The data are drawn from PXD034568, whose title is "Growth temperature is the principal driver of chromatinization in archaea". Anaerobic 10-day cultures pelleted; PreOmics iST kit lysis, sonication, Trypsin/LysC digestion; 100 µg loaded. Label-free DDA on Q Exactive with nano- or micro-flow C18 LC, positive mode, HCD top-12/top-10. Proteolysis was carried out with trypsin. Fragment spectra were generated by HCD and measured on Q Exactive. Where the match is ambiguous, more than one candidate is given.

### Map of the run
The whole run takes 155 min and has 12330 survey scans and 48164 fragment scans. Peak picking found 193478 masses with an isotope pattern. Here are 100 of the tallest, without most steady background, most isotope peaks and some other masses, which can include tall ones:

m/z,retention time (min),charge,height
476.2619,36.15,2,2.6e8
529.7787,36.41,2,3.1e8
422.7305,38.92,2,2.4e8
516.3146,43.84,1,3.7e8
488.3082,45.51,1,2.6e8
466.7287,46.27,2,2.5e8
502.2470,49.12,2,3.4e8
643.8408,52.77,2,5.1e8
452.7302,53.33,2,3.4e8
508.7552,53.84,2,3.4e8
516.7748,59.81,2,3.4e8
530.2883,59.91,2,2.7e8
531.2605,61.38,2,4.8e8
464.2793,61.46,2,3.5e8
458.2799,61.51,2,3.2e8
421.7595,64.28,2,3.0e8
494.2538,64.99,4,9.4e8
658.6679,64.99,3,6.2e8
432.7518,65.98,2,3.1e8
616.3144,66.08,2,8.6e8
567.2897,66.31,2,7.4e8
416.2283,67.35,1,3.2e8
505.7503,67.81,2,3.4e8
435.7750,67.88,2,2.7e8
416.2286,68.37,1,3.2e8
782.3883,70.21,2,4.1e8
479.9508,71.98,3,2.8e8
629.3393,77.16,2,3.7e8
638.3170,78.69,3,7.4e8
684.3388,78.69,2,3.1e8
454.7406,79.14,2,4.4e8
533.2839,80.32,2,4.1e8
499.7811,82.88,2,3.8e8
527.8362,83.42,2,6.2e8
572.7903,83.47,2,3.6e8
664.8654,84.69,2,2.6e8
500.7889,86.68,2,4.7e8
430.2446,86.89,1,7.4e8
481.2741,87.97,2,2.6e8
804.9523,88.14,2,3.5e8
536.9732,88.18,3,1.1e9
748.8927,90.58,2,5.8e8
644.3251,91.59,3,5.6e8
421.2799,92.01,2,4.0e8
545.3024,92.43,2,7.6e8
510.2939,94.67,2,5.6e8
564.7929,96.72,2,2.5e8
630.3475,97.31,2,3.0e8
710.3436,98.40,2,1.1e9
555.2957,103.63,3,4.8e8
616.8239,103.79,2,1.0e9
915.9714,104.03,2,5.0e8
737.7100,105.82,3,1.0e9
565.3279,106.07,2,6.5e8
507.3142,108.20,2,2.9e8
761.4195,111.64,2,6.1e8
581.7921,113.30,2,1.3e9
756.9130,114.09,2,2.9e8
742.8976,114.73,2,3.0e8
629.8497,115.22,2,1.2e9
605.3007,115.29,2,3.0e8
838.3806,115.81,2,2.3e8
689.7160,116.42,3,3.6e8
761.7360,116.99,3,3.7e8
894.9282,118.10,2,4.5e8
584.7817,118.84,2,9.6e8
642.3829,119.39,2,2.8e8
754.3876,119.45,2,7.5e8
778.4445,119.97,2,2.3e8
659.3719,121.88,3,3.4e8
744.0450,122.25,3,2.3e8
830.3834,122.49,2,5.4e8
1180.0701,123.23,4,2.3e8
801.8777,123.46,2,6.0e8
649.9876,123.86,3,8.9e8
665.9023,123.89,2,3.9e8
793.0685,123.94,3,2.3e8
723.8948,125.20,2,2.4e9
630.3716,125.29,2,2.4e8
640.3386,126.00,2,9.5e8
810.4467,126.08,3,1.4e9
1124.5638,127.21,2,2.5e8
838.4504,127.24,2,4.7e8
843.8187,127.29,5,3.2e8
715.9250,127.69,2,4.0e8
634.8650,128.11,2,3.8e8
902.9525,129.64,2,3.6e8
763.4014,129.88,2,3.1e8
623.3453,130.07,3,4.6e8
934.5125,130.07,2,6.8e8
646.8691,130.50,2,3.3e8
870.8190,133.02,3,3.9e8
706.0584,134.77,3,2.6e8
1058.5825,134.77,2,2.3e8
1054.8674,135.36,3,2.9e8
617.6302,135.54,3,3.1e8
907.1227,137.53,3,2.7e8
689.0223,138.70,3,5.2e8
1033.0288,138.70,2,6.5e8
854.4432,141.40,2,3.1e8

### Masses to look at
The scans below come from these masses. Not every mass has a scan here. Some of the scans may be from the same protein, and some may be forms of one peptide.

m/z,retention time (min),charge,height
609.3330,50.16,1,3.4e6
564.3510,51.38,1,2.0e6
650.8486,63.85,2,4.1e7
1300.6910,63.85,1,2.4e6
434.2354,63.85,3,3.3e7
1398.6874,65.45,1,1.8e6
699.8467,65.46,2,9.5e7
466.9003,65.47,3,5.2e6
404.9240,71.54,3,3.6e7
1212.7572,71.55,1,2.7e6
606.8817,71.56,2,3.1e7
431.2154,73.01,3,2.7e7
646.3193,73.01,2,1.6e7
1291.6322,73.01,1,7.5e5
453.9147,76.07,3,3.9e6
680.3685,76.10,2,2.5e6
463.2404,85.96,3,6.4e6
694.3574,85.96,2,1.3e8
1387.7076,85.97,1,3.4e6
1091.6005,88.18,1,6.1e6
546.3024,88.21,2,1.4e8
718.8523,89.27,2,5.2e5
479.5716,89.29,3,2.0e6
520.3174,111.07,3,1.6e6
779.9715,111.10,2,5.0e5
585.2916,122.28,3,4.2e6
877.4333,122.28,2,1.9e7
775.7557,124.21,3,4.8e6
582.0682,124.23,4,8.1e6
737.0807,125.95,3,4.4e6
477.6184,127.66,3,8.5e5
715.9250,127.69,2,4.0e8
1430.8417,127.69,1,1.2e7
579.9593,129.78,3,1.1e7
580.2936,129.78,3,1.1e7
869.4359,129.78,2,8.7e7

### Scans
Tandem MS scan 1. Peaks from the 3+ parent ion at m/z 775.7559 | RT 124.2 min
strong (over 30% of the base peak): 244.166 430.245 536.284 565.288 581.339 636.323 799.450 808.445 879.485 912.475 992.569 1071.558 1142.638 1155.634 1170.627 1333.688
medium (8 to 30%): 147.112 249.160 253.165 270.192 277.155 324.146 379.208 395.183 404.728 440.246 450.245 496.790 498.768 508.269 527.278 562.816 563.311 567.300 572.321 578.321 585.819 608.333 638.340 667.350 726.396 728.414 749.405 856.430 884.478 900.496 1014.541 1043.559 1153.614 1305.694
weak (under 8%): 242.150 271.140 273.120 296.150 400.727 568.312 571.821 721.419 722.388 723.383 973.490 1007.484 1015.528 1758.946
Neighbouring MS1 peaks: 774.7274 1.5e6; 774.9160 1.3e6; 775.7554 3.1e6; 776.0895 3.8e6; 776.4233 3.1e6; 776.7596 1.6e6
Proposed sequence: LRPVDFATNGVYLAGLAHWPK (prob. 0.99)
Peak assignments: 1071.56 is b10+ | 879.49 is y8+ | 1170.63 is b11+ | 536.28 is b10++ | 808.45 is y7+ | 1155.63 is y10+ | 992.57 is y9+ | 1333.69 is b12+ | 799.45 is b7+ | 581.34 is b5+ | 244.17 is y2+ | 430.25 is y3+ | 1142.64 is a11+ | 638.34 is y5+ | 728.41 is b6+ | 900.50 is b8+ | 253.17 is b2-NH3+ | 440.25 is y8++ | 249.16 is int(YL-CO) | 270.19 is b2+ | 324.15 is int(HW) | 567.30 is y4+ | 585.82 is b11++ | 1014.54 is b9+ | 395.18 is int(AHW) | 379.21 is int(GLAH) | 277.16 is int(YL) | 1043.56 is a10+ | 667.35 is b12++ | 498.77 is b9-H2O++ | 1305.69 is a12+ | 578.32 is y10++ | 404.73 is y7++ | 147.11 is y1+ | 496.79 is y9++ | 1153.61 is b11-NH3+ | 527.28 is b10-H2O++ | 508.27 is int(LAHW) | 1758.95 is b17+ | 296.15 is int(HW-CO) | 273.12 is int(TNG) | 271.14 is int(NGV) | 242.15 is int(LAG)

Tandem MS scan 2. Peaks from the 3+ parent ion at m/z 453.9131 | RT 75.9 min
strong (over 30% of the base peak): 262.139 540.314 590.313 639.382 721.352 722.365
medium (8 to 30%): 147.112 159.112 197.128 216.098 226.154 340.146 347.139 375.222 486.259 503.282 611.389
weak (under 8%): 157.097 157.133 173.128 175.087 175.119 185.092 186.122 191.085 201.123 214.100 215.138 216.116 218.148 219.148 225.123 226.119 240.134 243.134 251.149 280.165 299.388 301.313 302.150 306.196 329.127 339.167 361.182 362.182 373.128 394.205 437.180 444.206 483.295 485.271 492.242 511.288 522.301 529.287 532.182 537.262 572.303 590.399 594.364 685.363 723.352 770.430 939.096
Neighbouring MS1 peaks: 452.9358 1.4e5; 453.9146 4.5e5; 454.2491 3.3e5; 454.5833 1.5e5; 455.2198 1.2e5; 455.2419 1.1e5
Proposed sequence: KPSIGGVMSQLDK (prob. 0.99)
Peak assignments: 590.31 is y5+ | 540.31 is b6+ | 639.38 is b7+ | 721.35 is y6+ | 262.14 is y2+ | 375.22 is y3+ | 147.11 is y1+ | 216.10 is int(SQ) | 226.15 is b2+ | 611.39 is a7+ | 486.26 is y4-NH3+ | 503.28 is y4+ | 347.14 is int(MSQ) | 770.43 is b8+ | 511.29 is int(PSIGGV) | 522.30 is b6-H2O+ | 483.30 is b5+ | 329.13 is int(MSQ-H2O) | 201.12 is int(SI) | 444.21 is int(SQLD) | 485.27 is y4-H2O+ | 361.18 is y6++ | 572.30 is y5-H2O+ | 173.13 is int(SI-CO) | 185.09 is int(PS) | 157.10 is b3++

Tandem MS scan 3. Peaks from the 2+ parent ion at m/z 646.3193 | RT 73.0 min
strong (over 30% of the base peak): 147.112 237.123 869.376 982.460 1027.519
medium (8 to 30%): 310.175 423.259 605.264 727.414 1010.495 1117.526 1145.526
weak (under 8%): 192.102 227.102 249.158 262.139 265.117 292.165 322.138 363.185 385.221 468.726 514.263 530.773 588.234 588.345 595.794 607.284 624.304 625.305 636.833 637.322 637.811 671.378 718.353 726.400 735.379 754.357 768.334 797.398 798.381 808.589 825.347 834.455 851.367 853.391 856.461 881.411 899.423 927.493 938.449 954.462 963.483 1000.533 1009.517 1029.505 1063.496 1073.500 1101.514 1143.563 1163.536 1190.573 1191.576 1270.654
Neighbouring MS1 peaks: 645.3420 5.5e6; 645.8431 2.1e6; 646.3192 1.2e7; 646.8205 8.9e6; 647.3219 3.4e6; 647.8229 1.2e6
Proposed sequence: TYGFREDLYK (prob. 0.99)
Peak assignments: 869.38 is b7+ | 237.12 is a2+ | 982.46 is b8+ | 147.11 is y1+ | 1027.52 is y8+ | 310.18 is y2+ | 1145.53 is b9+ | 1117.53 is a9+ | 423.26 is y3+ | 1010.50 is y8-NH3+ | 265.12 is b2+ | 595.79 is y9++ | 954.46 is a8+ | 514.26 is y8++ | 292.17 is y2-H2O+ | 322.14 is b3+ | 625.31 is b5+ | 851.37 is b7-H2O+ | 1009.52 is y8-H2O+ | 1191.58 is y9+ isotope | 1190.57 is y9+ | 637.81 is parent-NH3++ | 754.36 is b6+

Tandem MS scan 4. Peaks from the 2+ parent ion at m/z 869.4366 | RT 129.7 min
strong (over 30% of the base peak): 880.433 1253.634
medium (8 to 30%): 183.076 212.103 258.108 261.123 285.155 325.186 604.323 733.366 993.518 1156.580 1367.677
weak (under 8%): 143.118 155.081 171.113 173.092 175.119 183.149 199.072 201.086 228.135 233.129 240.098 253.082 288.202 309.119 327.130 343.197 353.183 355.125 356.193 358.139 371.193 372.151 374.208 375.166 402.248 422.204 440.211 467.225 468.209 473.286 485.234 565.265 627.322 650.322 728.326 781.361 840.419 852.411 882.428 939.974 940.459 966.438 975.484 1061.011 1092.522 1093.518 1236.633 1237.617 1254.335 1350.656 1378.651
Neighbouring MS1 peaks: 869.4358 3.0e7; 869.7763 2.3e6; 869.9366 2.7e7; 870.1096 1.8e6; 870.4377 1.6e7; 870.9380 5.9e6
Proposed sequence: EAGLNPYLFEMANIR (prob. 0.99)
Peak assignments: 1253.63 is y10+ | 880.43 is y7+ | 993.52 is y8+ | 1367.68 is y11+ | 604.32 is y5+ | 258.11 is b3+ | 733.37 is y6+ | 1156.58 is y9+ | 325.19 is int(LNP) | 183.08 is b2-H2O+ | 212.10 is int(NP) | 261.12 is int(PY) | 285.16 is int(GLN) | 233.13 is int(PY-CO) | 343.20 is a4+ | 143.12 is int(GL-CO) | 374.21 is int(PYL) | 627.32 is y10++ | 485.23 is b5+ | 473.29 is y4+ | 171.11 is int(GL) | 353.18 is b4-H2O+ | 175.12 is y1+ | 467.23 is b5-H2O+ | 468.21 is b5-NH3+ | 1350.66 is y11-NH3+ | 228.14 is int(LN) | 402.25 is y3+ | 201.09 is b2+ | 650.32 is int(PYLFE) | 371.19 is b4+ | 173.09 is a2+ | 240.10 is b3-H2O+ | 375.17 is int(NPY) | 288.20 is y2+ | 356.19 is int(AGLN) | 840.42 is b8-H2O+ | 728.33 is b7-NH3+ | 781.36 is int(PYLFEM) | 565.27 is b6-NH3+

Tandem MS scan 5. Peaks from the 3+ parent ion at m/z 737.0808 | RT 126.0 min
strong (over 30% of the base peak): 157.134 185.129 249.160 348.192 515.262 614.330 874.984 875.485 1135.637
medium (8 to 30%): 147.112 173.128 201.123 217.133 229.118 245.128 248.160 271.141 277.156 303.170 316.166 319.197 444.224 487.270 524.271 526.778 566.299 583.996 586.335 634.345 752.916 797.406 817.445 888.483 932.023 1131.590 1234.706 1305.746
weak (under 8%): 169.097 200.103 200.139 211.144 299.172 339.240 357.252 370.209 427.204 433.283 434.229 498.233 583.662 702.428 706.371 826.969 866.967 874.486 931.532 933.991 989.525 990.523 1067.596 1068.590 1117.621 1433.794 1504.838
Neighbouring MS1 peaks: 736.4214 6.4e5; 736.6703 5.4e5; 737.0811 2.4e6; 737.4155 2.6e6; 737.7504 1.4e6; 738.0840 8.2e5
Proposed sequence: AIYIPFAQAVPLKYSIDATK (prob. 0.99)
Peak assignments: 1135.64 is y10+ | 875.49 is y16++ isotope | 348.19 is b3+ | 874.98 is y16++ | 185.13 is b2+ | 157.13 is a2+ | 515.26 is int(PFAQA) | 249.16 is int(IY-CO) | 614.33 is int(PFAQAV) | 217.13 is int(PF-CO) | 316.17 is int(PFA) | 444.22 is int(PFAQ) | 245.13 is int(PF) | 1305.75 is y12+ | 752.92 is y14++ | 797.41 is y7+ | 147.11 is y1+ | 817.45 is y15-H2O++ | 1234.71 is y11+ | 201.12 is int(SI) | 248.16 is y2+ | 271.14 is int(AQA) | 229.12 is int(ID) | 319.20 is y3+ | 173.13 is int(SI-CO) | 277.16 is int(IY) | 634.35 is y6+ | 1117.62 is y10-H2O+ | 434.23 is y4+ | 931.53 is y17++ | 200.10 is int(AQ) | 1504.84 is y14+ | 370.21 is int(AQAV) | 211.14 is int(IP) | 1433.79 is y13+ | 339.24 is int(PLK) | 299.17 is int(QAV)

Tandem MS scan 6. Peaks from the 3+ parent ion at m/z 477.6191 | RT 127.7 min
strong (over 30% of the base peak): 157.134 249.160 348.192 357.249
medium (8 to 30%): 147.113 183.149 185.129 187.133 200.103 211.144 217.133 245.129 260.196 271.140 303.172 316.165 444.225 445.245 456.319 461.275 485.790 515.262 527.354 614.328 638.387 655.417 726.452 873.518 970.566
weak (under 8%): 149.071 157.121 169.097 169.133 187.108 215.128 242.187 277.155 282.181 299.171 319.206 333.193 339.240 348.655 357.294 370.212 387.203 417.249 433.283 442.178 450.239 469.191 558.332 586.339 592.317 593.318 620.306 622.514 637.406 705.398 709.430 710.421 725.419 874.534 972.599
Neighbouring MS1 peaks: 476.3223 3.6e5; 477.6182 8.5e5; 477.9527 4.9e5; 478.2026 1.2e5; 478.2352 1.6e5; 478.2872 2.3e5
Compared with scan 5, this peptide measures about 778.39 Da lighter. Shared peaks include scan 5's b2+, b3+ and y1+. Moved by the same mass: scan 5's y10+ to 357.25 (y3+ here), y11+ to 456.32 (y4+ here), y12+ to 527.35 (y5+ here), y13+ to 655.42 (y6+ here), y14+ to 726.45 (y7+ here).
Proposed sequence: AIYIPFAQAVPLK (prob. 0.99)
Peak assignments: 357.25 is y3+ | 157.13 is a2+ | 348.19 is b3+ | 249.16 is int(IY-CO) | 217.13 is int(PF-CO) | 726.45 is y7+ | 185.13 is b2+ | 147.11 is y1+ | 527.35 is y5+ | 245.13 is int(PF) | 638.39 is y6-NH3+ | 970.57 is y9+ | 515.26 is int(PFAQA) | 183.15 is int(IP-CO) | 485.79 is y9++ | 316.17 is int(PFA) | 211.14 is int(IP) | 614.33 is int(PFAQAV) | 873.52 is y8+ | 456.32 is y4+ | 444.23 is int(PFAQ) | 461.28 is b4+ | 200.10 is int(AQ) | 260.20 is y2+ | 655.42 is y6+ | 271.14 is int(AQA) | 277.16 is int(IY) | 558.33 is b5+ | 433.28 is a4+ | 339.24 is y3-H2O+ | 370.21 is int(AQAV) | 299.17 is int(QAV) | 705.40 is b6+ | 709.43 is y7-NH3+ | 242.19 is y2-H2O+

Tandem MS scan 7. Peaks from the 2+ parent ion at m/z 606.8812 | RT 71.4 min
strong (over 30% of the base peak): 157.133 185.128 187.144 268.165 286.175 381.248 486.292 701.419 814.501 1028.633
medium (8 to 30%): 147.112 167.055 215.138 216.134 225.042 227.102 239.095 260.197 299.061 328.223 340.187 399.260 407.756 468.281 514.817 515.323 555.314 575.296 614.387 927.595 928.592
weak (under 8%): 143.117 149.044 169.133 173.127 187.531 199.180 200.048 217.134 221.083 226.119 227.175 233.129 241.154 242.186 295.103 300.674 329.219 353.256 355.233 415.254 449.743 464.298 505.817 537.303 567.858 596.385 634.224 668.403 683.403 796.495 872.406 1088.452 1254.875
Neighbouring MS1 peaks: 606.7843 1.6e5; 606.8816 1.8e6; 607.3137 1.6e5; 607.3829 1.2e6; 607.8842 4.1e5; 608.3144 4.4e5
Proposed sequence: AITIISKPELK (prob. 0.99)
Peak assignments: 814.50 is y7+ | 486.29 is y4+ | 157.13 is a2+ | 701.42 is y6+ | 286.18 is b3+ | 185.13 is b2+ | 187.14 is int(IT-CO) | 1028.63 is y9+ | 268.17 is b3-H2O+ | 381.25 is b4-H2O+ | 215.14 is int(IT) | 260.20 is y2+ | 928.59 is y8+ isotope | 927.60 is y8+ | 515.32 is y9++ isotope | 514.82 is y9++ | 614.39 is y5+ | 407.76 is y7++ | 399.26 is b4+ | 147.11 is y1+ | 216.13 is int(SK) | 227.10 is int(PE) | 340.19 is int(PEL) | 328.22 is int(ITI) | 468.28 is y4-H2O+ | 199.18 is int(II-CO) | 796.50 is y7-H2O+ | 683.40 is y6-H2O+ | 329.22 is int(ISK) | 464.30 is y8++ | 415.25 is int(TIIS) | 227.18 is int(II) | 505.82 is y9-H2O++ | 355.23 is b7-H2O++ | 242.19 is y2-H2O+

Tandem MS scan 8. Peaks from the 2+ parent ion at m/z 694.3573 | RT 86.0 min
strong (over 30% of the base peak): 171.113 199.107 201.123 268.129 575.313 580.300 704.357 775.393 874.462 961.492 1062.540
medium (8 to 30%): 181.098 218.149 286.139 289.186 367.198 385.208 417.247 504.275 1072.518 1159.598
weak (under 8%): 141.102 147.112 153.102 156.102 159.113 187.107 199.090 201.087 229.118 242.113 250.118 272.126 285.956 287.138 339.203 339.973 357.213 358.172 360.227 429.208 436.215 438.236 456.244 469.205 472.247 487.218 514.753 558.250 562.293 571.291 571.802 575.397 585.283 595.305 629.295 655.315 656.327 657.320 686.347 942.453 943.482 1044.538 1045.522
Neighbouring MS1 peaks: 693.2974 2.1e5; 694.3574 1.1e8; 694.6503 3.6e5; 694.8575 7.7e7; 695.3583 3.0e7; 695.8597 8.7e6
Proposed sequence: DIPTSVAEASGAAAK (prob. 0.99)
Peak assignments: 775.39 is y9+ | 961.49 is y11+ | 201.12 is a2+ | 580.30 is y13++ | 199.11 is int(PT) | 704.36 is y8+ | 268.13 is int(PTS-H2O) | 1062.54 is y12+ | 171.11 is int(VA) | 575.31 is y7+ | 874.46 is y10+ | 1159.60 is y13+ | 504.28 is y6+ | 286.14 is int(PTS) | 181.10 is int(PT-H2O) | 385.21 is int(PTSV) | 417.25 is y5+ | 289.19 is y3+ | 218.15 is y2+ | 229.12 is b2+ | 571.29 is y13-H2O++ | 147.11 is y1+ | 456.24 is int(PTSVA) | 360.23 is y4+ | 943.48 is y11-H2O+ | 686.35 is y8-H2O+ | 472.25 is y11-H2O++ | 159.11 is int(SV-CO) | 1044.54 is y12-H2O+ | 272.13 is int(AEA) | 585.28 is int(PTSVAE) | 1045.52 is y12-NH3+ | 595.31 is b6-H2O+ | 201.09 is int(AE) | 187.11 is int(SV)

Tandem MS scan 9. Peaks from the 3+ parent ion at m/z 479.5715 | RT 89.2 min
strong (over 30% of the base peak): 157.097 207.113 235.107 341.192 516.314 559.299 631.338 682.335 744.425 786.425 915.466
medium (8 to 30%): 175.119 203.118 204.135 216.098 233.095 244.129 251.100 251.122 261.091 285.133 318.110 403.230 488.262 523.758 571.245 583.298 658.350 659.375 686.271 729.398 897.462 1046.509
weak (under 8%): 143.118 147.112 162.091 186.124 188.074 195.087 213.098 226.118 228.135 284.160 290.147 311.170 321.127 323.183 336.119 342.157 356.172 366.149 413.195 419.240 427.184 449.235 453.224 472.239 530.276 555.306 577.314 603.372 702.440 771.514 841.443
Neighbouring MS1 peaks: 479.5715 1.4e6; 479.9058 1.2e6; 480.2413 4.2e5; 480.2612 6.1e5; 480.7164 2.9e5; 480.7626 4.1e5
Proposed sequence: GVSFMEGAIGFHGK (prob. 0.99)
Peak assignments: 786.43 is y8+ | 341.19 is y3+ | 915.47 is y9+ | 157.10 is b2+ | 488.26 is y4+ | 1046.51 is y10+ | 204.14 is y2+ | 729.40 is y7+ | 523.76 is y10++ | 897.46 is y9-H2O+ | 318.11 is int(MEG) | 244.13 is b3+ | 449.24 is y9-H2O++ | 323.18 is y3-H2O+ | 366.15 is int(SFM) | 186.12 is y2-H2O+ | 226.12 is b3-H2O+ | 342.16 is int(GFH) | 147.11 is y1+

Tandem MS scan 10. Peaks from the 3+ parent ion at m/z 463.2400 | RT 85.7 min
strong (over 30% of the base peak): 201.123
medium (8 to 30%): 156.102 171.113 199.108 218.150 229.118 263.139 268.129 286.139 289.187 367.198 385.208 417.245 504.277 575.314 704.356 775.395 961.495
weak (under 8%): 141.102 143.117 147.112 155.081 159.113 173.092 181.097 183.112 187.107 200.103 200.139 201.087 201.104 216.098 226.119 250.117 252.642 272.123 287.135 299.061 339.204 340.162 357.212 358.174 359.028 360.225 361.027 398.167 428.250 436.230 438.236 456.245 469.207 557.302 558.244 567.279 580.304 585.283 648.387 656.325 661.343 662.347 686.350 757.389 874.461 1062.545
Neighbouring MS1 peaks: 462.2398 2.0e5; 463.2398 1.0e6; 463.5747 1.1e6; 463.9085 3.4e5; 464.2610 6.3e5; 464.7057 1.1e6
The same neutral mass as scan 8, at another charge and at about the same time. The peaks in common include that scan's y6+, y7+, y8+, y9+, y10+, y11+, y12+ and y13++.
Proposed sequence: DIPTSVAEASGAAAK (prob. 0.99)
Peak assignments: 201.12 is a2+ | 504.28 is y6+ | 575.31 is y7+ | 775.40 is y9+ | 268.13 is int(PTS-H2O) | 417.25 is y5+ | 171.11 is int(VA) | 704.36 is y8+ | 961.50 is y11+ | 199.11 is int(PT) | 218.15 is y2+ | 229.12 is b2+ | 286.14 is int(PTS) | 289.19 is y3+ | 385.21 is int(PTSV) | 181.10 is int(PT-H2O) | 1062.55 is y12+ | 456.25 is int(PTSVA) | 360.23 is y4+ | 147.11 is y1+ | 201.09 is int(AE) | 287.14 is int(ASGA) | 874.46 is y10+ | 686.35 is y8-H2O+ | 216.10 is int(ASG) | 187.11 is int(SV) | 200.10 is int(GAA) | 580.30 is y13++ | 757.39 is y9-H2O+ | 252.64 is y6++ | 557.30 is y7-H2O+ | 143.12 is int(VA-CO) | 159.11 is int(SV-CO) | 173.09 is int(AE-CO) | 272.12 is int(AEA) | 200.14 is y2-H2O+

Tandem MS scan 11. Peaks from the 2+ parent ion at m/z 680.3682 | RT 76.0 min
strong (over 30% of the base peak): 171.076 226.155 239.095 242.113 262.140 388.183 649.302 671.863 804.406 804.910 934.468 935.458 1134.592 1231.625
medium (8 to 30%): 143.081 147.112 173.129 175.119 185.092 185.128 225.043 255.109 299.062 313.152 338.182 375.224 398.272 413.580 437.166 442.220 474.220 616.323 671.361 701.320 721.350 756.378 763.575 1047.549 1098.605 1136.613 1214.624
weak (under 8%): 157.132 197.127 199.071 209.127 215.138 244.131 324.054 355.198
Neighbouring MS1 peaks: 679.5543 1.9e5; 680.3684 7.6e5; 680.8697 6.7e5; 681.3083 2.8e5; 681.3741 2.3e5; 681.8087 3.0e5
Same neutral mass as scan 2, in a different charge state and at about the same time. The peaks in common include that scan's b2+, y1+, y2+, y3+ and y6+.
Proposed sequence: KPSIGGVMSQLDK (prob. 0.99)
Peak assignments: 934.47 is y9+ | 1231.63 is y12+ | 1134.59 is y11+ | 226.16 is b2+ | 262.14 is y2+ | 671.86 is parent-NH3++ | 616.32 is y12++ | 671.36 is parent-H2O++ | 1047.55 is y10+ | 721.35 is y6+ | 147.11 is y1+ | 185.09 is int(PS) | 1098.61 is b11+ | 1214.62 is y12-NH3+ | 375.22 is y3+ | 355.20 is int(PSIG) | 209.13 is b2-NH3+ | 244.13 is y2-H2O+

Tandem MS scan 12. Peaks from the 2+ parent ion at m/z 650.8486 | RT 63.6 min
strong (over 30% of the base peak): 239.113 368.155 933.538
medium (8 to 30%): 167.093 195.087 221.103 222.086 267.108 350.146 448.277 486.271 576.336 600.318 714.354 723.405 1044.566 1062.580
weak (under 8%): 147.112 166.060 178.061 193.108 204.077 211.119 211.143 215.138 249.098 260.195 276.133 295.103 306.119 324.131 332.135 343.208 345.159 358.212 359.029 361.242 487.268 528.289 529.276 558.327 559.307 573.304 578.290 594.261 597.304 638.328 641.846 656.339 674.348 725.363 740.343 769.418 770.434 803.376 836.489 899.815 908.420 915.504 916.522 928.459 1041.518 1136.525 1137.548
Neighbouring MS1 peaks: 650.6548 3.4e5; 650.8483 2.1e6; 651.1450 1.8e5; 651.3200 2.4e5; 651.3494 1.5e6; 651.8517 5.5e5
Proposed sequence: THEPLFQSTIK (prob. 0.99)
Peak assignments: 239.11 is b2+ | 933.54 is y8+ | 368.16 is b3+ | 1062.58 is y9+ | 1044.57 is y9-H2O+ | 267.11 is int(HE) | 723.41 is y6+ | 350.15 is b3-H2O+ | 486.27 is int(PLFQ) | 600.32 is y10++ | 576.34 is y5+ | 448.28 is y4+ | 221.10 is b2-H2O+ | 211.12 is a2+ | 147.11 is y1+ | 725.36 is b6+ | 916.52 is y8-NH3+ | 260.20 is y2+ | 578.29 is b5+ | 276.13 is int(FQ) | 211.14 is int(PL) | 559.31 is y5-NH3+ | 573.30 is int(PLFQS) | 358.21 is int(PLF) | 836.49 is y7+ | 641.85 is parent-H2O++ | 1041.52 is b9+ | 1137.55 is b10-NH3+ | 215.14 is int(TI) | 249.10 is int(HE-H2O) | 558.33 is y5-H2O+ | 361.24 is y3+ | 674.35 is int(PLFQST)

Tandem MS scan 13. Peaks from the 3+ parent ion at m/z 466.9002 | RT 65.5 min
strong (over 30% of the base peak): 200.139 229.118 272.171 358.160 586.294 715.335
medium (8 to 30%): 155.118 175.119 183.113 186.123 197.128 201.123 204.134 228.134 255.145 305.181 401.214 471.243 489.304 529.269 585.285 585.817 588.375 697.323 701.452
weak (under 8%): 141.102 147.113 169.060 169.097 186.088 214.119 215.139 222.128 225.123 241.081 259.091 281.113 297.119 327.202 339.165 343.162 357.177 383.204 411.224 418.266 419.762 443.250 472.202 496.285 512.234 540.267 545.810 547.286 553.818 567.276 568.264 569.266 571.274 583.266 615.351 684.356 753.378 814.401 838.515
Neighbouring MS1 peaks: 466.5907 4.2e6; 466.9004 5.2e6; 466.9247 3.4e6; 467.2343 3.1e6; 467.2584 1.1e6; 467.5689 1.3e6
Proposed sequence: VQEIDVEGQEPR (prob. 0.99)
Peak assignments: 586.29 is y5+ | 272.17 is y2+ | 715.34 is y6+ | 229.12 is int(ID) | 358.16 is int(EID) | 200.14 is a2+ | 697.32 is y6-H2O+ | 255.15 is y2-NH3+ | 201.12 is int(ID-CO) | 585.29 is b5+ | 175.12 is y1+ | 529.27 is y4+ | 401.21 is y3+ | 228.13 is b2+ | 357.18 is b3+ | 569.27 is y5-NH3+ | 186.09 is int(GQ) | 568.26 is b5-NH3+ | 814.40 is y7+ | 339.17 is b3-H2O+ | 684.36 is b6+ | 383.20 is y3-H2O+ | 567.28 is b5-H2O+

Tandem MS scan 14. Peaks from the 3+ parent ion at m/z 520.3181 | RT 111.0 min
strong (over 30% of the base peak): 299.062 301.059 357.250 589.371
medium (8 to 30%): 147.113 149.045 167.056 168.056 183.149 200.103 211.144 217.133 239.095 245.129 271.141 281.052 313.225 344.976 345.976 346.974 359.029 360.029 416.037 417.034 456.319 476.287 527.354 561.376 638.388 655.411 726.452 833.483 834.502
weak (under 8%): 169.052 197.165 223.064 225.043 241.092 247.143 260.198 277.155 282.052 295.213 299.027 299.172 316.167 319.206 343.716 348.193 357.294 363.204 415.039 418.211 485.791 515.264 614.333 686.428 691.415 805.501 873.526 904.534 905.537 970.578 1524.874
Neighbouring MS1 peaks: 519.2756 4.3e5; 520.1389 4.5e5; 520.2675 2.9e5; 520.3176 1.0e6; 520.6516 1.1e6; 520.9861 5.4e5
Compared with scan 6, the neutral mass is about 128.10 Da heavier. The peaks in common include scan 6's y3+, y4+, y5+, y6+, y7+, y8+, y9+ and y9++. Moved by the same mass: that scan's b2+ to 313.23 (b3+ here), b3+ to 476.29 (b4+ here), b4+ to 589.37 (b5+ here), b5+ to 686.43 (b6+ here), b6+ to 833.48 (b7+ here).
Proposed sequence: KAIYIPFAQAVPLK (prob. 0.99)
Peak assignments: 357.25 is y3+ | 589.37 is b5+ | 476.29 is b4+ | 726.45 is y7+ | 147.11 is y1+ | 217.13 is int(PF-CO) | 833.48 is b7+ | 638.39 is y6-NH3+ | 561.38 is a5+ | 527.35 is y5+ | 456.32 is y4+ | 200.10 is int(AQ) | 655.41 is y6+ | 313.23 is b3+ | 245.13 is int(PF) | 211.14 is int(IP) | 183.15 is int(IP-CO) | 271.14 is int(AQA) | 873.53 is y8+ | 260.20 is y2+ | 316.17 is int(PFA) | 614.33 is int(PFAQAV) | 295.21 is b3-H2O+ | 686.43 is b6+ | 515.26 is int(PFAQA) | 485.79 is y9++ | 970.58 is y9+ | 348.19 is int(AIY) | 277.16 is int(IY) | 343.72 is b6++ | 299.17 is int(QAV) | 905.54 is b8+ isotope | 418.21 is int(FAQA) | 904.53 is b8+ | 805.50 is a7+

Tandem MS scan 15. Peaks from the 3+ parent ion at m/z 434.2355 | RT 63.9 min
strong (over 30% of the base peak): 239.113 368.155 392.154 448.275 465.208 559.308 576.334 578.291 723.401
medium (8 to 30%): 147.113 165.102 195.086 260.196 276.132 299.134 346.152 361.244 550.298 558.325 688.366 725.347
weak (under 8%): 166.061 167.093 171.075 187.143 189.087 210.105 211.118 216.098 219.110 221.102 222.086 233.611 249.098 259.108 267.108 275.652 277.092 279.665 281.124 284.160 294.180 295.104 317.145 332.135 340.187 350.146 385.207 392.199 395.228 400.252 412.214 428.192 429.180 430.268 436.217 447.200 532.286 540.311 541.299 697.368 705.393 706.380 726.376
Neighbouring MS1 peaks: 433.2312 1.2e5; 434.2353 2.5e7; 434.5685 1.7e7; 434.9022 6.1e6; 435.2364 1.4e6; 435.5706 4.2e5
Same neutral mass as scan 12, in a different charge state and at about the same time. Recurring here: that scan's b3+, b5+, y1+, y2+, y3+, y4+, y5+ and y6+.
Proposed sequence: THEPLFQSTIK (prob. 0.99)
Peak assignments: 368.16 is b3+ | 239.11 is b2+ | 578.29 is b5+ | 465.21 is b4+ | 448.28 is y4+ | 559.31 is y5-NH3+ | 723.40 is y6+ | 576.33 is y5+ | 147.11 is y1+ | 260.20 is y2+ | 550.30 is a5+ | 558.33 is y5-H2O+ | 361.24 is y3+ | 276.13 is int(FQ) | 299.13 is int(QST-H2O) | 706.38 is y6-NH3+ | 279.67 is y5-H2O++ | 317.15 is int(QST) | 430.27 is y4-H2O+ | 350.15 is b3-H2O+ | 267.11 is int(HE) | 216.10 is int(QS) | 221.10 is b2-H2O+ | 447.20 is b4-H2O+ | 340.19 is int(EPL) | 211.12 is a2+ | 171.08 is int(ST-H2O) | 189.09 is int(ST) | 705.39 is y6-H2O+ | 249.10 is int(HE-H2O)

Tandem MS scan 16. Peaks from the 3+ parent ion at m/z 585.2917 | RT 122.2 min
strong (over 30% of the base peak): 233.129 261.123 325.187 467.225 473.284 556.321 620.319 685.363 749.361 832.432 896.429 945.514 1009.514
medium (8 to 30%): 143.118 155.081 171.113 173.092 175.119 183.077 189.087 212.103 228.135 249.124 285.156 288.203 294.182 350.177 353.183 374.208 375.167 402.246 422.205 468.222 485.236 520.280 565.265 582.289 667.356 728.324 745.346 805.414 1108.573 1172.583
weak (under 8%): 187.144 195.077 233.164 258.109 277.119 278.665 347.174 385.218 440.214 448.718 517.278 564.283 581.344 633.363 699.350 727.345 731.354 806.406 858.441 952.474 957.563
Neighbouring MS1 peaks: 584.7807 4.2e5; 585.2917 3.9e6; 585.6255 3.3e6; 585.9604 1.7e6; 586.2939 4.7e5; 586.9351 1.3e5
Against scan 4, the neutral mass is about 15.99 Da heavier. Recurring here: that scan's b3+, b5+, y1+, y2+, y3+ and y4+. Moved by the same mass: scan 4's y5+ to 620.32, y6+ to 749.36, y7+ to 896.43, y8+ to 1009.51, y9+ to 1172.58.
Proposed sequence: EAGLNPYLFEM(+15.99)ANIR (prob. 0.99)
Peak assignments: 832.43 is y7-CH4SO+ | 896.43 is y7+ | 945.51 is y8-CH4SO+ | 685.36 is y6-CH4SO+ | 556.32 is y5-CH4SO+ | 473.28 is y4+ | 233.13 is int(PY-CO) | 749.36 is y6+ | 620.32 is y5+ | 1009.51 is y8+ | 467.23 is b5-H2O+ | 261.12 is int(PY) | 325.19 is int(LNP) | 485.24 is b5+ | 582.29 is b6+ | 402.25 is y3+ | 353.18 is b4-H2O+ | 183.08 is b2-H2O+ | 175.12 is y1+ | 745.35 is b7+ | 728.32 is b7-NH3+ | 285.16 is int(GLN) | 173.09 is a2+ | 374.21 is int(PYL) | 249.12 is int(FE-CO) | 143.12 is int(GL-CO) | 565.27 is b6-NH3+ | 375.17 is int(NPY) | 212.10 is int(NP) | 1172.58 is y9+ | 288.20 is y2+ | 228.14 is int(LN) | 171.11 is int(GL) | 1108.57 is y9-CH4SO+ | 564.28 is b6-H2O+ | 858.44 is b8+ | 258.11 is b3+ | 448.72 is y7++ | 727.35 is b7-H2O+ | 277.12 is int(FE) | 385.22 is y3-NH3+ | 731.35 is y6-H2O+

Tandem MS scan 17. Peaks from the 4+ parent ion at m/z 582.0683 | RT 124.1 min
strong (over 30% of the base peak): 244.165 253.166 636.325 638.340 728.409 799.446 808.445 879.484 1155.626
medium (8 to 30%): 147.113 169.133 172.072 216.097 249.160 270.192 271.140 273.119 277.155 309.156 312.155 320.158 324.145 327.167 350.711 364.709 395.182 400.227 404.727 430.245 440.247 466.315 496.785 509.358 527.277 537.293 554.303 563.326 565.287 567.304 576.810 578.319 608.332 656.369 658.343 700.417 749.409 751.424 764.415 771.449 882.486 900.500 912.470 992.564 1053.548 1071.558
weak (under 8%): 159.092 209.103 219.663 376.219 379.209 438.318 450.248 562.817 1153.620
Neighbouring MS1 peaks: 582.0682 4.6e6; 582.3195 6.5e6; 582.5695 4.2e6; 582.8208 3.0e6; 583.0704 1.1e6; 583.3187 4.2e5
The same neutral mass as scan 1, in a different charge state and at about the same time. Shared peaks include that scan's y7+, y7++, y8+, y8++, y9+, y9++, y10+ and y10++.
Proposed sequence: LRPVDFATNGVYLAGLAHWPK (prob. 0.99)
Peak assignments: 728.41 is b6+ | 879.48 is y8+ | 799.45 is b7+ | 808.45 is y7+ | 1155.63 is y10+ | 253.17 is b2-NH3+ | 638.34 is y5+ | 244.17 is y2+ | 992.56 is y9+ | 430.25 is y3+ | 527.28 is b10-H2O++ | 249.16 is int(YL-CO) | 578.32 is y10++ | 271.14 is int(NGV) | 771.45 is a7+ | 270.19 is b2+ | 567.30 is y4+ | 324.15 is int(HW) | 882.49 is b8-H2O+ | 273.12 is int(TNG) | 277.16 is int(YL) | 312.16 is int(PVD) | 172.07 is int(NG) | 700.42 is a6+ | 395.18 is int(AHW) | 440.25 is y8++ | 496.79 is y9++ | 404.73 is y7++ | 364.71 is b6++ | 1071.56 is b10+ | 320.16 is int(FAT) | 466.32 is b4+ | 751.42 is y6+ | 658.34 is b12-H2O++ | 563.33 is b5-H2O+ | 216.10 is int(TN) | 656.37 is y12++ | 576.81 is b11-H2O++ | 147.11 is y1+ | 400.23 is b7++ | 1053.55 is b10-H2O+ | 900.50 is b8+ | 438.32 is a4+ | 379.21 is int(GLAH) | 376.22 is y6++ | 159.09 is immonium W | 209.10 is int(AH)

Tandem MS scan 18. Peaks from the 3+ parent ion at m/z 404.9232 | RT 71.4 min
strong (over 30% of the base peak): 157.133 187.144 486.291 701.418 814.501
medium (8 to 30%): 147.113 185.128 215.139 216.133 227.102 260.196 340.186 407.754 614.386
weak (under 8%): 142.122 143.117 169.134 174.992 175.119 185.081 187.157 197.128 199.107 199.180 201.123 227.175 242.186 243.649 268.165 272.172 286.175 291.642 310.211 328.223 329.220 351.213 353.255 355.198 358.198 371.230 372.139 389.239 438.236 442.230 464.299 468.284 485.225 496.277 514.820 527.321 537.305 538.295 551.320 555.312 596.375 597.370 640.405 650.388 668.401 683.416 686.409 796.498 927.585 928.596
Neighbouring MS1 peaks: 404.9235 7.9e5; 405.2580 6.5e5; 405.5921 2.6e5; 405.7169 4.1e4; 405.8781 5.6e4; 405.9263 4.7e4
Same neutral mass as scan 7, in a different charge state and at about the same time. Shared peaks include that scan's y4+, y5+, y6+, y7+, y7++, y8+, y8++ and y9++.
Proposed sequence: AITIISKPELK (prob. 0.99)
Peak assignments: 187.14 is int(IT-CO) | 157.13 is a2+ | 486.29 is y4+ | 814.50 is y7+ | 701.42 is y6+ | 215.14 is int(IT) | 260.20 is y2+ | 185.13 is b2+ | 340.19 is int(PEL) | 407.75 is y7++ | 227.10 is int(PE) | 614.39 is y5+ | 216.13 is int(SK) | 147.11 is y1+ | 199.18 is int(II-CO) | 468.28 is y4-H2O+ | 514.82 is y9++ | 464.30 is y8++ | 796.50 is y7-H2O+ | 351.21 is y6++ | 286.18 is b3+ | 197.13 is int(IT-H2O) | 201.12 is int(IS) | 199.11 is int(PE-CO) | 268.17 is b3-H2O+ | 442.23 is int(SKPE) | 389.24 is y3+ | 310.21 is int(ITI-H2O) | 242.19 is y2-H2O+ | 329.22 is int(ISK) | 928.60 is y8+ isotope | 355.20 is int(KPE) | 596.38 is y5-H2O+ | 927.59 is y8+ | 227.18 is int(II) | 243.65 is y4++ | 328.22 is int(ITI) | 371.23 is y3-H2O+

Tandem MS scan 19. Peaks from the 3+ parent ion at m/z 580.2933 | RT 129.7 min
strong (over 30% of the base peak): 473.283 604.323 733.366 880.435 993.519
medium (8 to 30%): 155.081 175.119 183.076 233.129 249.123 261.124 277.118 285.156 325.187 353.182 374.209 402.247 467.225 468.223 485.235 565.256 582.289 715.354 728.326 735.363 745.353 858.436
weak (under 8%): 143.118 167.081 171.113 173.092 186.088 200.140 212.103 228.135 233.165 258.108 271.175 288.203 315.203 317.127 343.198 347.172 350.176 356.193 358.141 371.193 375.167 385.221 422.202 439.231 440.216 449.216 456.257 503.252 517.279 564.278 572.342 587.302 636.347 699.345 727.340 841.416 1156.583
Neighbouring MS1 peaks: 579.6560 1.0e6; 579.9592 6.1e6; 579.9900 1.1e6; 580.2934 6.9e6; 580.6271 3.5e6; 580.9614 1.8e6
Proposed sequence: EAGLNPYLFEMANIR selected as M+1 (prob. 0.99)
Peak assignments: 880.44 is y7+ | 604.32 is y5+ | 733.37 is y6+ | 993.52 is y8+ | 473.28 is y4+ | 467.23 is b5-H2O+ | 233.13 is int(PY-CO) | 485.24 is b5+ | 325.19 is int(LNP) | 402.25 is y3+ | 261.12 is int(PY) | 582.29 is b6+ | 277.12 is int(FE) | 175.12 is y1+ | 353.18 is b4-H2O+ | 728.33 is b7-NH3+ | 745.35 is b7+ | 249.12 is int(FE-CO) | 715.35 is y6-H2O+ | 183.08 is b2-H2O+ | 285.16 is int(GLN) | 374.21 is int(PYL) | 858.44 is b8+ | 385.22 is y3-NH3+ | 228.14 is int(LN) | 212.10 is int(NP) | 727.34 is b7-H2O+ | 288.20 is y2+ | 143.12 is int(GL-CO) | 271.18 is y2-NH3+ | 258.11 is b3+ | 1156.58 is y9+ | 317.13 is int(MAN) | 564.28 is b6-H2O+ | 200.14 is int(LN-CO) | 173.09 is a2+ | 375.17 is int(NPY) | 841.42 is b8-NH3+ | 171.11 is int(GL) | 343.20 is a4+ | 456.26 is y4-NH3+ | 356.19 is int(AGLN) | 587.30 is y5-NH3+ | 186.09 is int(AN) | 371.19 is b4+

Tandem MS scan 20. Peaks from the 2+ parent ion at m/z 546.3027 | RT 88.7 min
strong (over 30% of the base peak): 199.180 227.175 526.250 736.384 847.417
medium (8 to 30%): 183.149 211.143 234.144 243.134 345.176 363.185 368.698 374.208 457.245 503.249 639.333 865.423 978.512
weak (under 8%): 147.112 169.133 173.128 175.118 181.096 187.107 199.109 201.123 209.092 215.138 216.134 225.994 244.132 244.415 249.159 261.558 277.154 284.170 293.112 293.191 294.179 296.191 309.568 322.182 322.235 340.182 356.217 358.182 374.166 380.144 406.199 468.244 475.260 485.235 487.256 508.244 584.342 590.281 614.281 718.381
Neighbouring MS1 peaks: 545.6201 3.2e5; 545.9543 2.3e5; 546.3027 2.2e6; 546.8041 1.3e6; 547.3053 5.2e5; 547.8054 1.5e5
Proposed sequence: LLEPLYESK (prob. 0.99)
Peak assignments: 199.18 is a2+ | 736.38 is y6+ | 227.18 is b2+ | 526.25 is y4+ | 847.42 is y7-H2O+ | 865.42 is y7+ | 503.25 is int(EPLY) | 234.14 is y2+ | 345.18 is y3-H2O+ | 363.19 is y3+ | 211.14 is int(PL) | 639.33 is y5+ | 368.70 is y6++ | 183.15 is int(PL-CO) | 243.13 is int(LE) | 978.51 is y8+ | 374.21 is int(PLY) | 293.11 is int(YE) | 147.11 is y1+ | 249.16 is int(LY-CO) | 216.13 is y2-H2O+ | 718.38 is y6-H2O+ | 215.14 is int(LE-CO) | 277.15 is int(LY) | 590.28 is int(PLYES) | 380.14 is int(YES) | 356.22 is b3+ | 406.20 is int(LYE) | 508.24 is y4-H2O+

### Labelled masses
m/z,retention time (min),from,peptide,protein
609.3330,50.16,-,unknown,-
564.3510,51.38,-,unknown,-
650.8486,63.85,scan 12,THEPLFQSTIK,CoB--CoM heterodisulfide reductase iron-sulfur subunit A (R9T911)
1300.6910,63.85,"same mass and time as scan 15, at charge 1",THEPLFQSTIK,CoB--CoM heterodisulfide reductase iron-sulfur subunit A (R9T911)
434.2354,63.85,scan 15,THEPLFQSTIK,CoB--CoM heterodisulfide reductase iron-sulfur subunit A (R9T911)
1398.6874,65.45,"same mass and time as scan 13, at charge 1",VQEIDVEGQEPR,CoB--CoM heterodisulfide reductase iron-sulfur subunit A (R9T911)
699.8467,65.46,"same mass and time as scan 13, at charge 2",VQEIDVEGQEPR,CoB--CoM heterodisulfide reductase iron-sulfur subunit A (R9T911)
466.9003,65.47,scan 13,VQEIDVEGQEPR,CoB--CoM heterodisulfide reductase iron-sulfur subunit A (R9T911)
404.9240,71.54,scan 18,AITIISKPELK,CoB--CoM heterodisulfide reductase iron-sulfur subunit A (R9T911)
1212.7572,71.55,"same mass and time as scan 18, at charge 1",AITIISKPELK,CoB--CoM heterodisulfide reductase iron-sulfur subunit A (R9T911)
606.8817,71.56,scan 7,AITIISKPELK,CoB--CoM heterodisulfide reductase iron-sulfur subunit A (R9T911)
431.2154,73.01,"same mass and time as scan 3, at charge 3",TYGFREDLYK,CoB--CoM heterodisulfide reductase iron-sulfur subunit A (R9T911)
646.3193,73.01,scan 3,TYGFREDLYK,CoB--CoM heterodisulfide reductase iron-sulfur subunit A (R9T911)
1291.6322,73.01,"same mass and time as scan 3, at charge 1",TYGFREDLYK,CoB--CoM heterodisulfide reductase iron-sulfur subunit A (R9T911)
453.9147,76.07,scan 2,KPSIGGVMSQLDK,CoB--CoM heterodisulfide reductase iron-sulfur subunit A (R9T911)
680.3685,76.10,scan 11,KPSIGGVMSQLDK,CoB--CoM heterodisulfide reductase iron-sulfur subunit A (R9T911)
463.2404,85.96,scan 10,DIPTSVAEASGAAAK,CoB--CoM heterodisulfide reductase iron-sulfur subunit A (R9T911)
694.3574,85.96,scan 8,DIPTSVAEASGAAAK,CoB--CoM heterodisulfide reductase iron-sulfur subunit A (R9T911)
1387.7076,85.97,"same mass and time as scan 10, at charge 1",DIPTSVAEASGAAAK,CoB--CoM heterodisulfide reductase iron-sulfur subunit A (R9T911)
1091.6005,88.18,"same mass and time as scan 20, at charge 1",LLEPLYESK,CoB--CoM heterodisulfide reductase iron-sulfur subunit A (R9T911)
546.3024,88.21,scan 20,LLEPLYESK,CoB--CoM heterodisulfide reductase iron-sulfur subunit A (R9T911)
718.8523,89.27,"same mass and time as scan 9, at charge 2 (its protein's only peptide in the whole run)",GVSFMEGAIGFHGK,"Transketolase, N-terminal section (U5Q217) (rests on one peptide)"
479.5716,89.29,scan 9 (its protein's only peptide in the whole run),GVSFMEGAIGFHGK,"Transketolase, N-terminal section (U5Q217) (rests on one peptide)"
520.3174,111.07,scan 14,KAIYIPFAQAVPLK,CoB--CoM heterodisulfide reductase iron-sulfur subunit A (R9T911)
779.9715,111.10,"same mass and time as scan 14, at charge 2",KAIYIPFAQAVPLK,CoB--CoM heterodisulfide reductase iron-sulfur subunit A (R9T911)
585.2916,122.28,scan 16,EAGLNPYLFEM(+15.99)ANIR,CoB--CoM heterodisulfide reductase iron-sulfur subunit A (R9T911)
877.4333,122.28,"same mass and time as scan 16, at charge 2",EAGLNPYLFEM(+15.99)ANIR,CoB--CoM heterodisulfide reductase iron-sulfur subunit A (R9T911)
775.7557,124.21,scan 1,LRPVDFATNGVYLAGLAHWPK,CoB--CoM heterodisulfide reductase iron-sulfur subunit A (R9T911)
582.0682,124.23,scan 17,LRPVDFATNGVYLAGLAHWPK,CoB--CoM heterodisulfide reductase iron-sulfur subunit A (R9T911)
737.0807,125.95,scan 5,AIYIPFAQAVPLKYSIDATK,CoB--CoM heterodisulfide reductase iron-sulfur subunit A (R9T911)
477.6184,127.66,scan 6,AIYIPFAQAVPLK,CoB--CoM heterodisulfide reductase iron-sulfur subunit A (R9T911)
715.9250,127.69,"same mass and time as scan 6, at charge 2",AIYIPFAQAVPLK,CoB--CoM heterodisulfide reductase iron-sulfur subunit A (R9T911)
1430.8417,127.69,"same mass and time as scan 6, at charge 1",AIYIPFAQAVPLK,CoB--CoM heterodisulfide reductase iron-sulfur subunit A (R9T911)
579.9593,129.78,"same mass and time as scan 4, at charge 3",EAGLNPYLFEMANIR,CoB--CoM heterodisulfide reductase iron-sulfur subunit A (R9T911)
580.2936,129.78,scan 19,EAGLNPYLFEMANIR selected as M+1,CoB--CoM heterodisulfide reductase iron-sulfur subunit A (R9T911)
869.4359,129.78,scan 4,EAGLNPYLFEMANIR,CoB--CoM heterodisulfide reductase iron-sulfur subunit A (R9T911)

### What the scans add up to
- Scans 1, 2, 3, 4, 5, 6, 7, 8, 10, 11, 12, 13, 14, 15, 16, 17, 18, 19 and 20: 12 peptides of CoB--CoM heterodisulfide reductase iron-sulfur subunit A (MMINT_04810, R9T911, Methanomassiliicoccus intestinalis). These scans cover residues 37-49, 134-154, 412-426, 443-454, 524-549, 580-588, 783-792, 875-895 and 911-921 of its 1007 residues.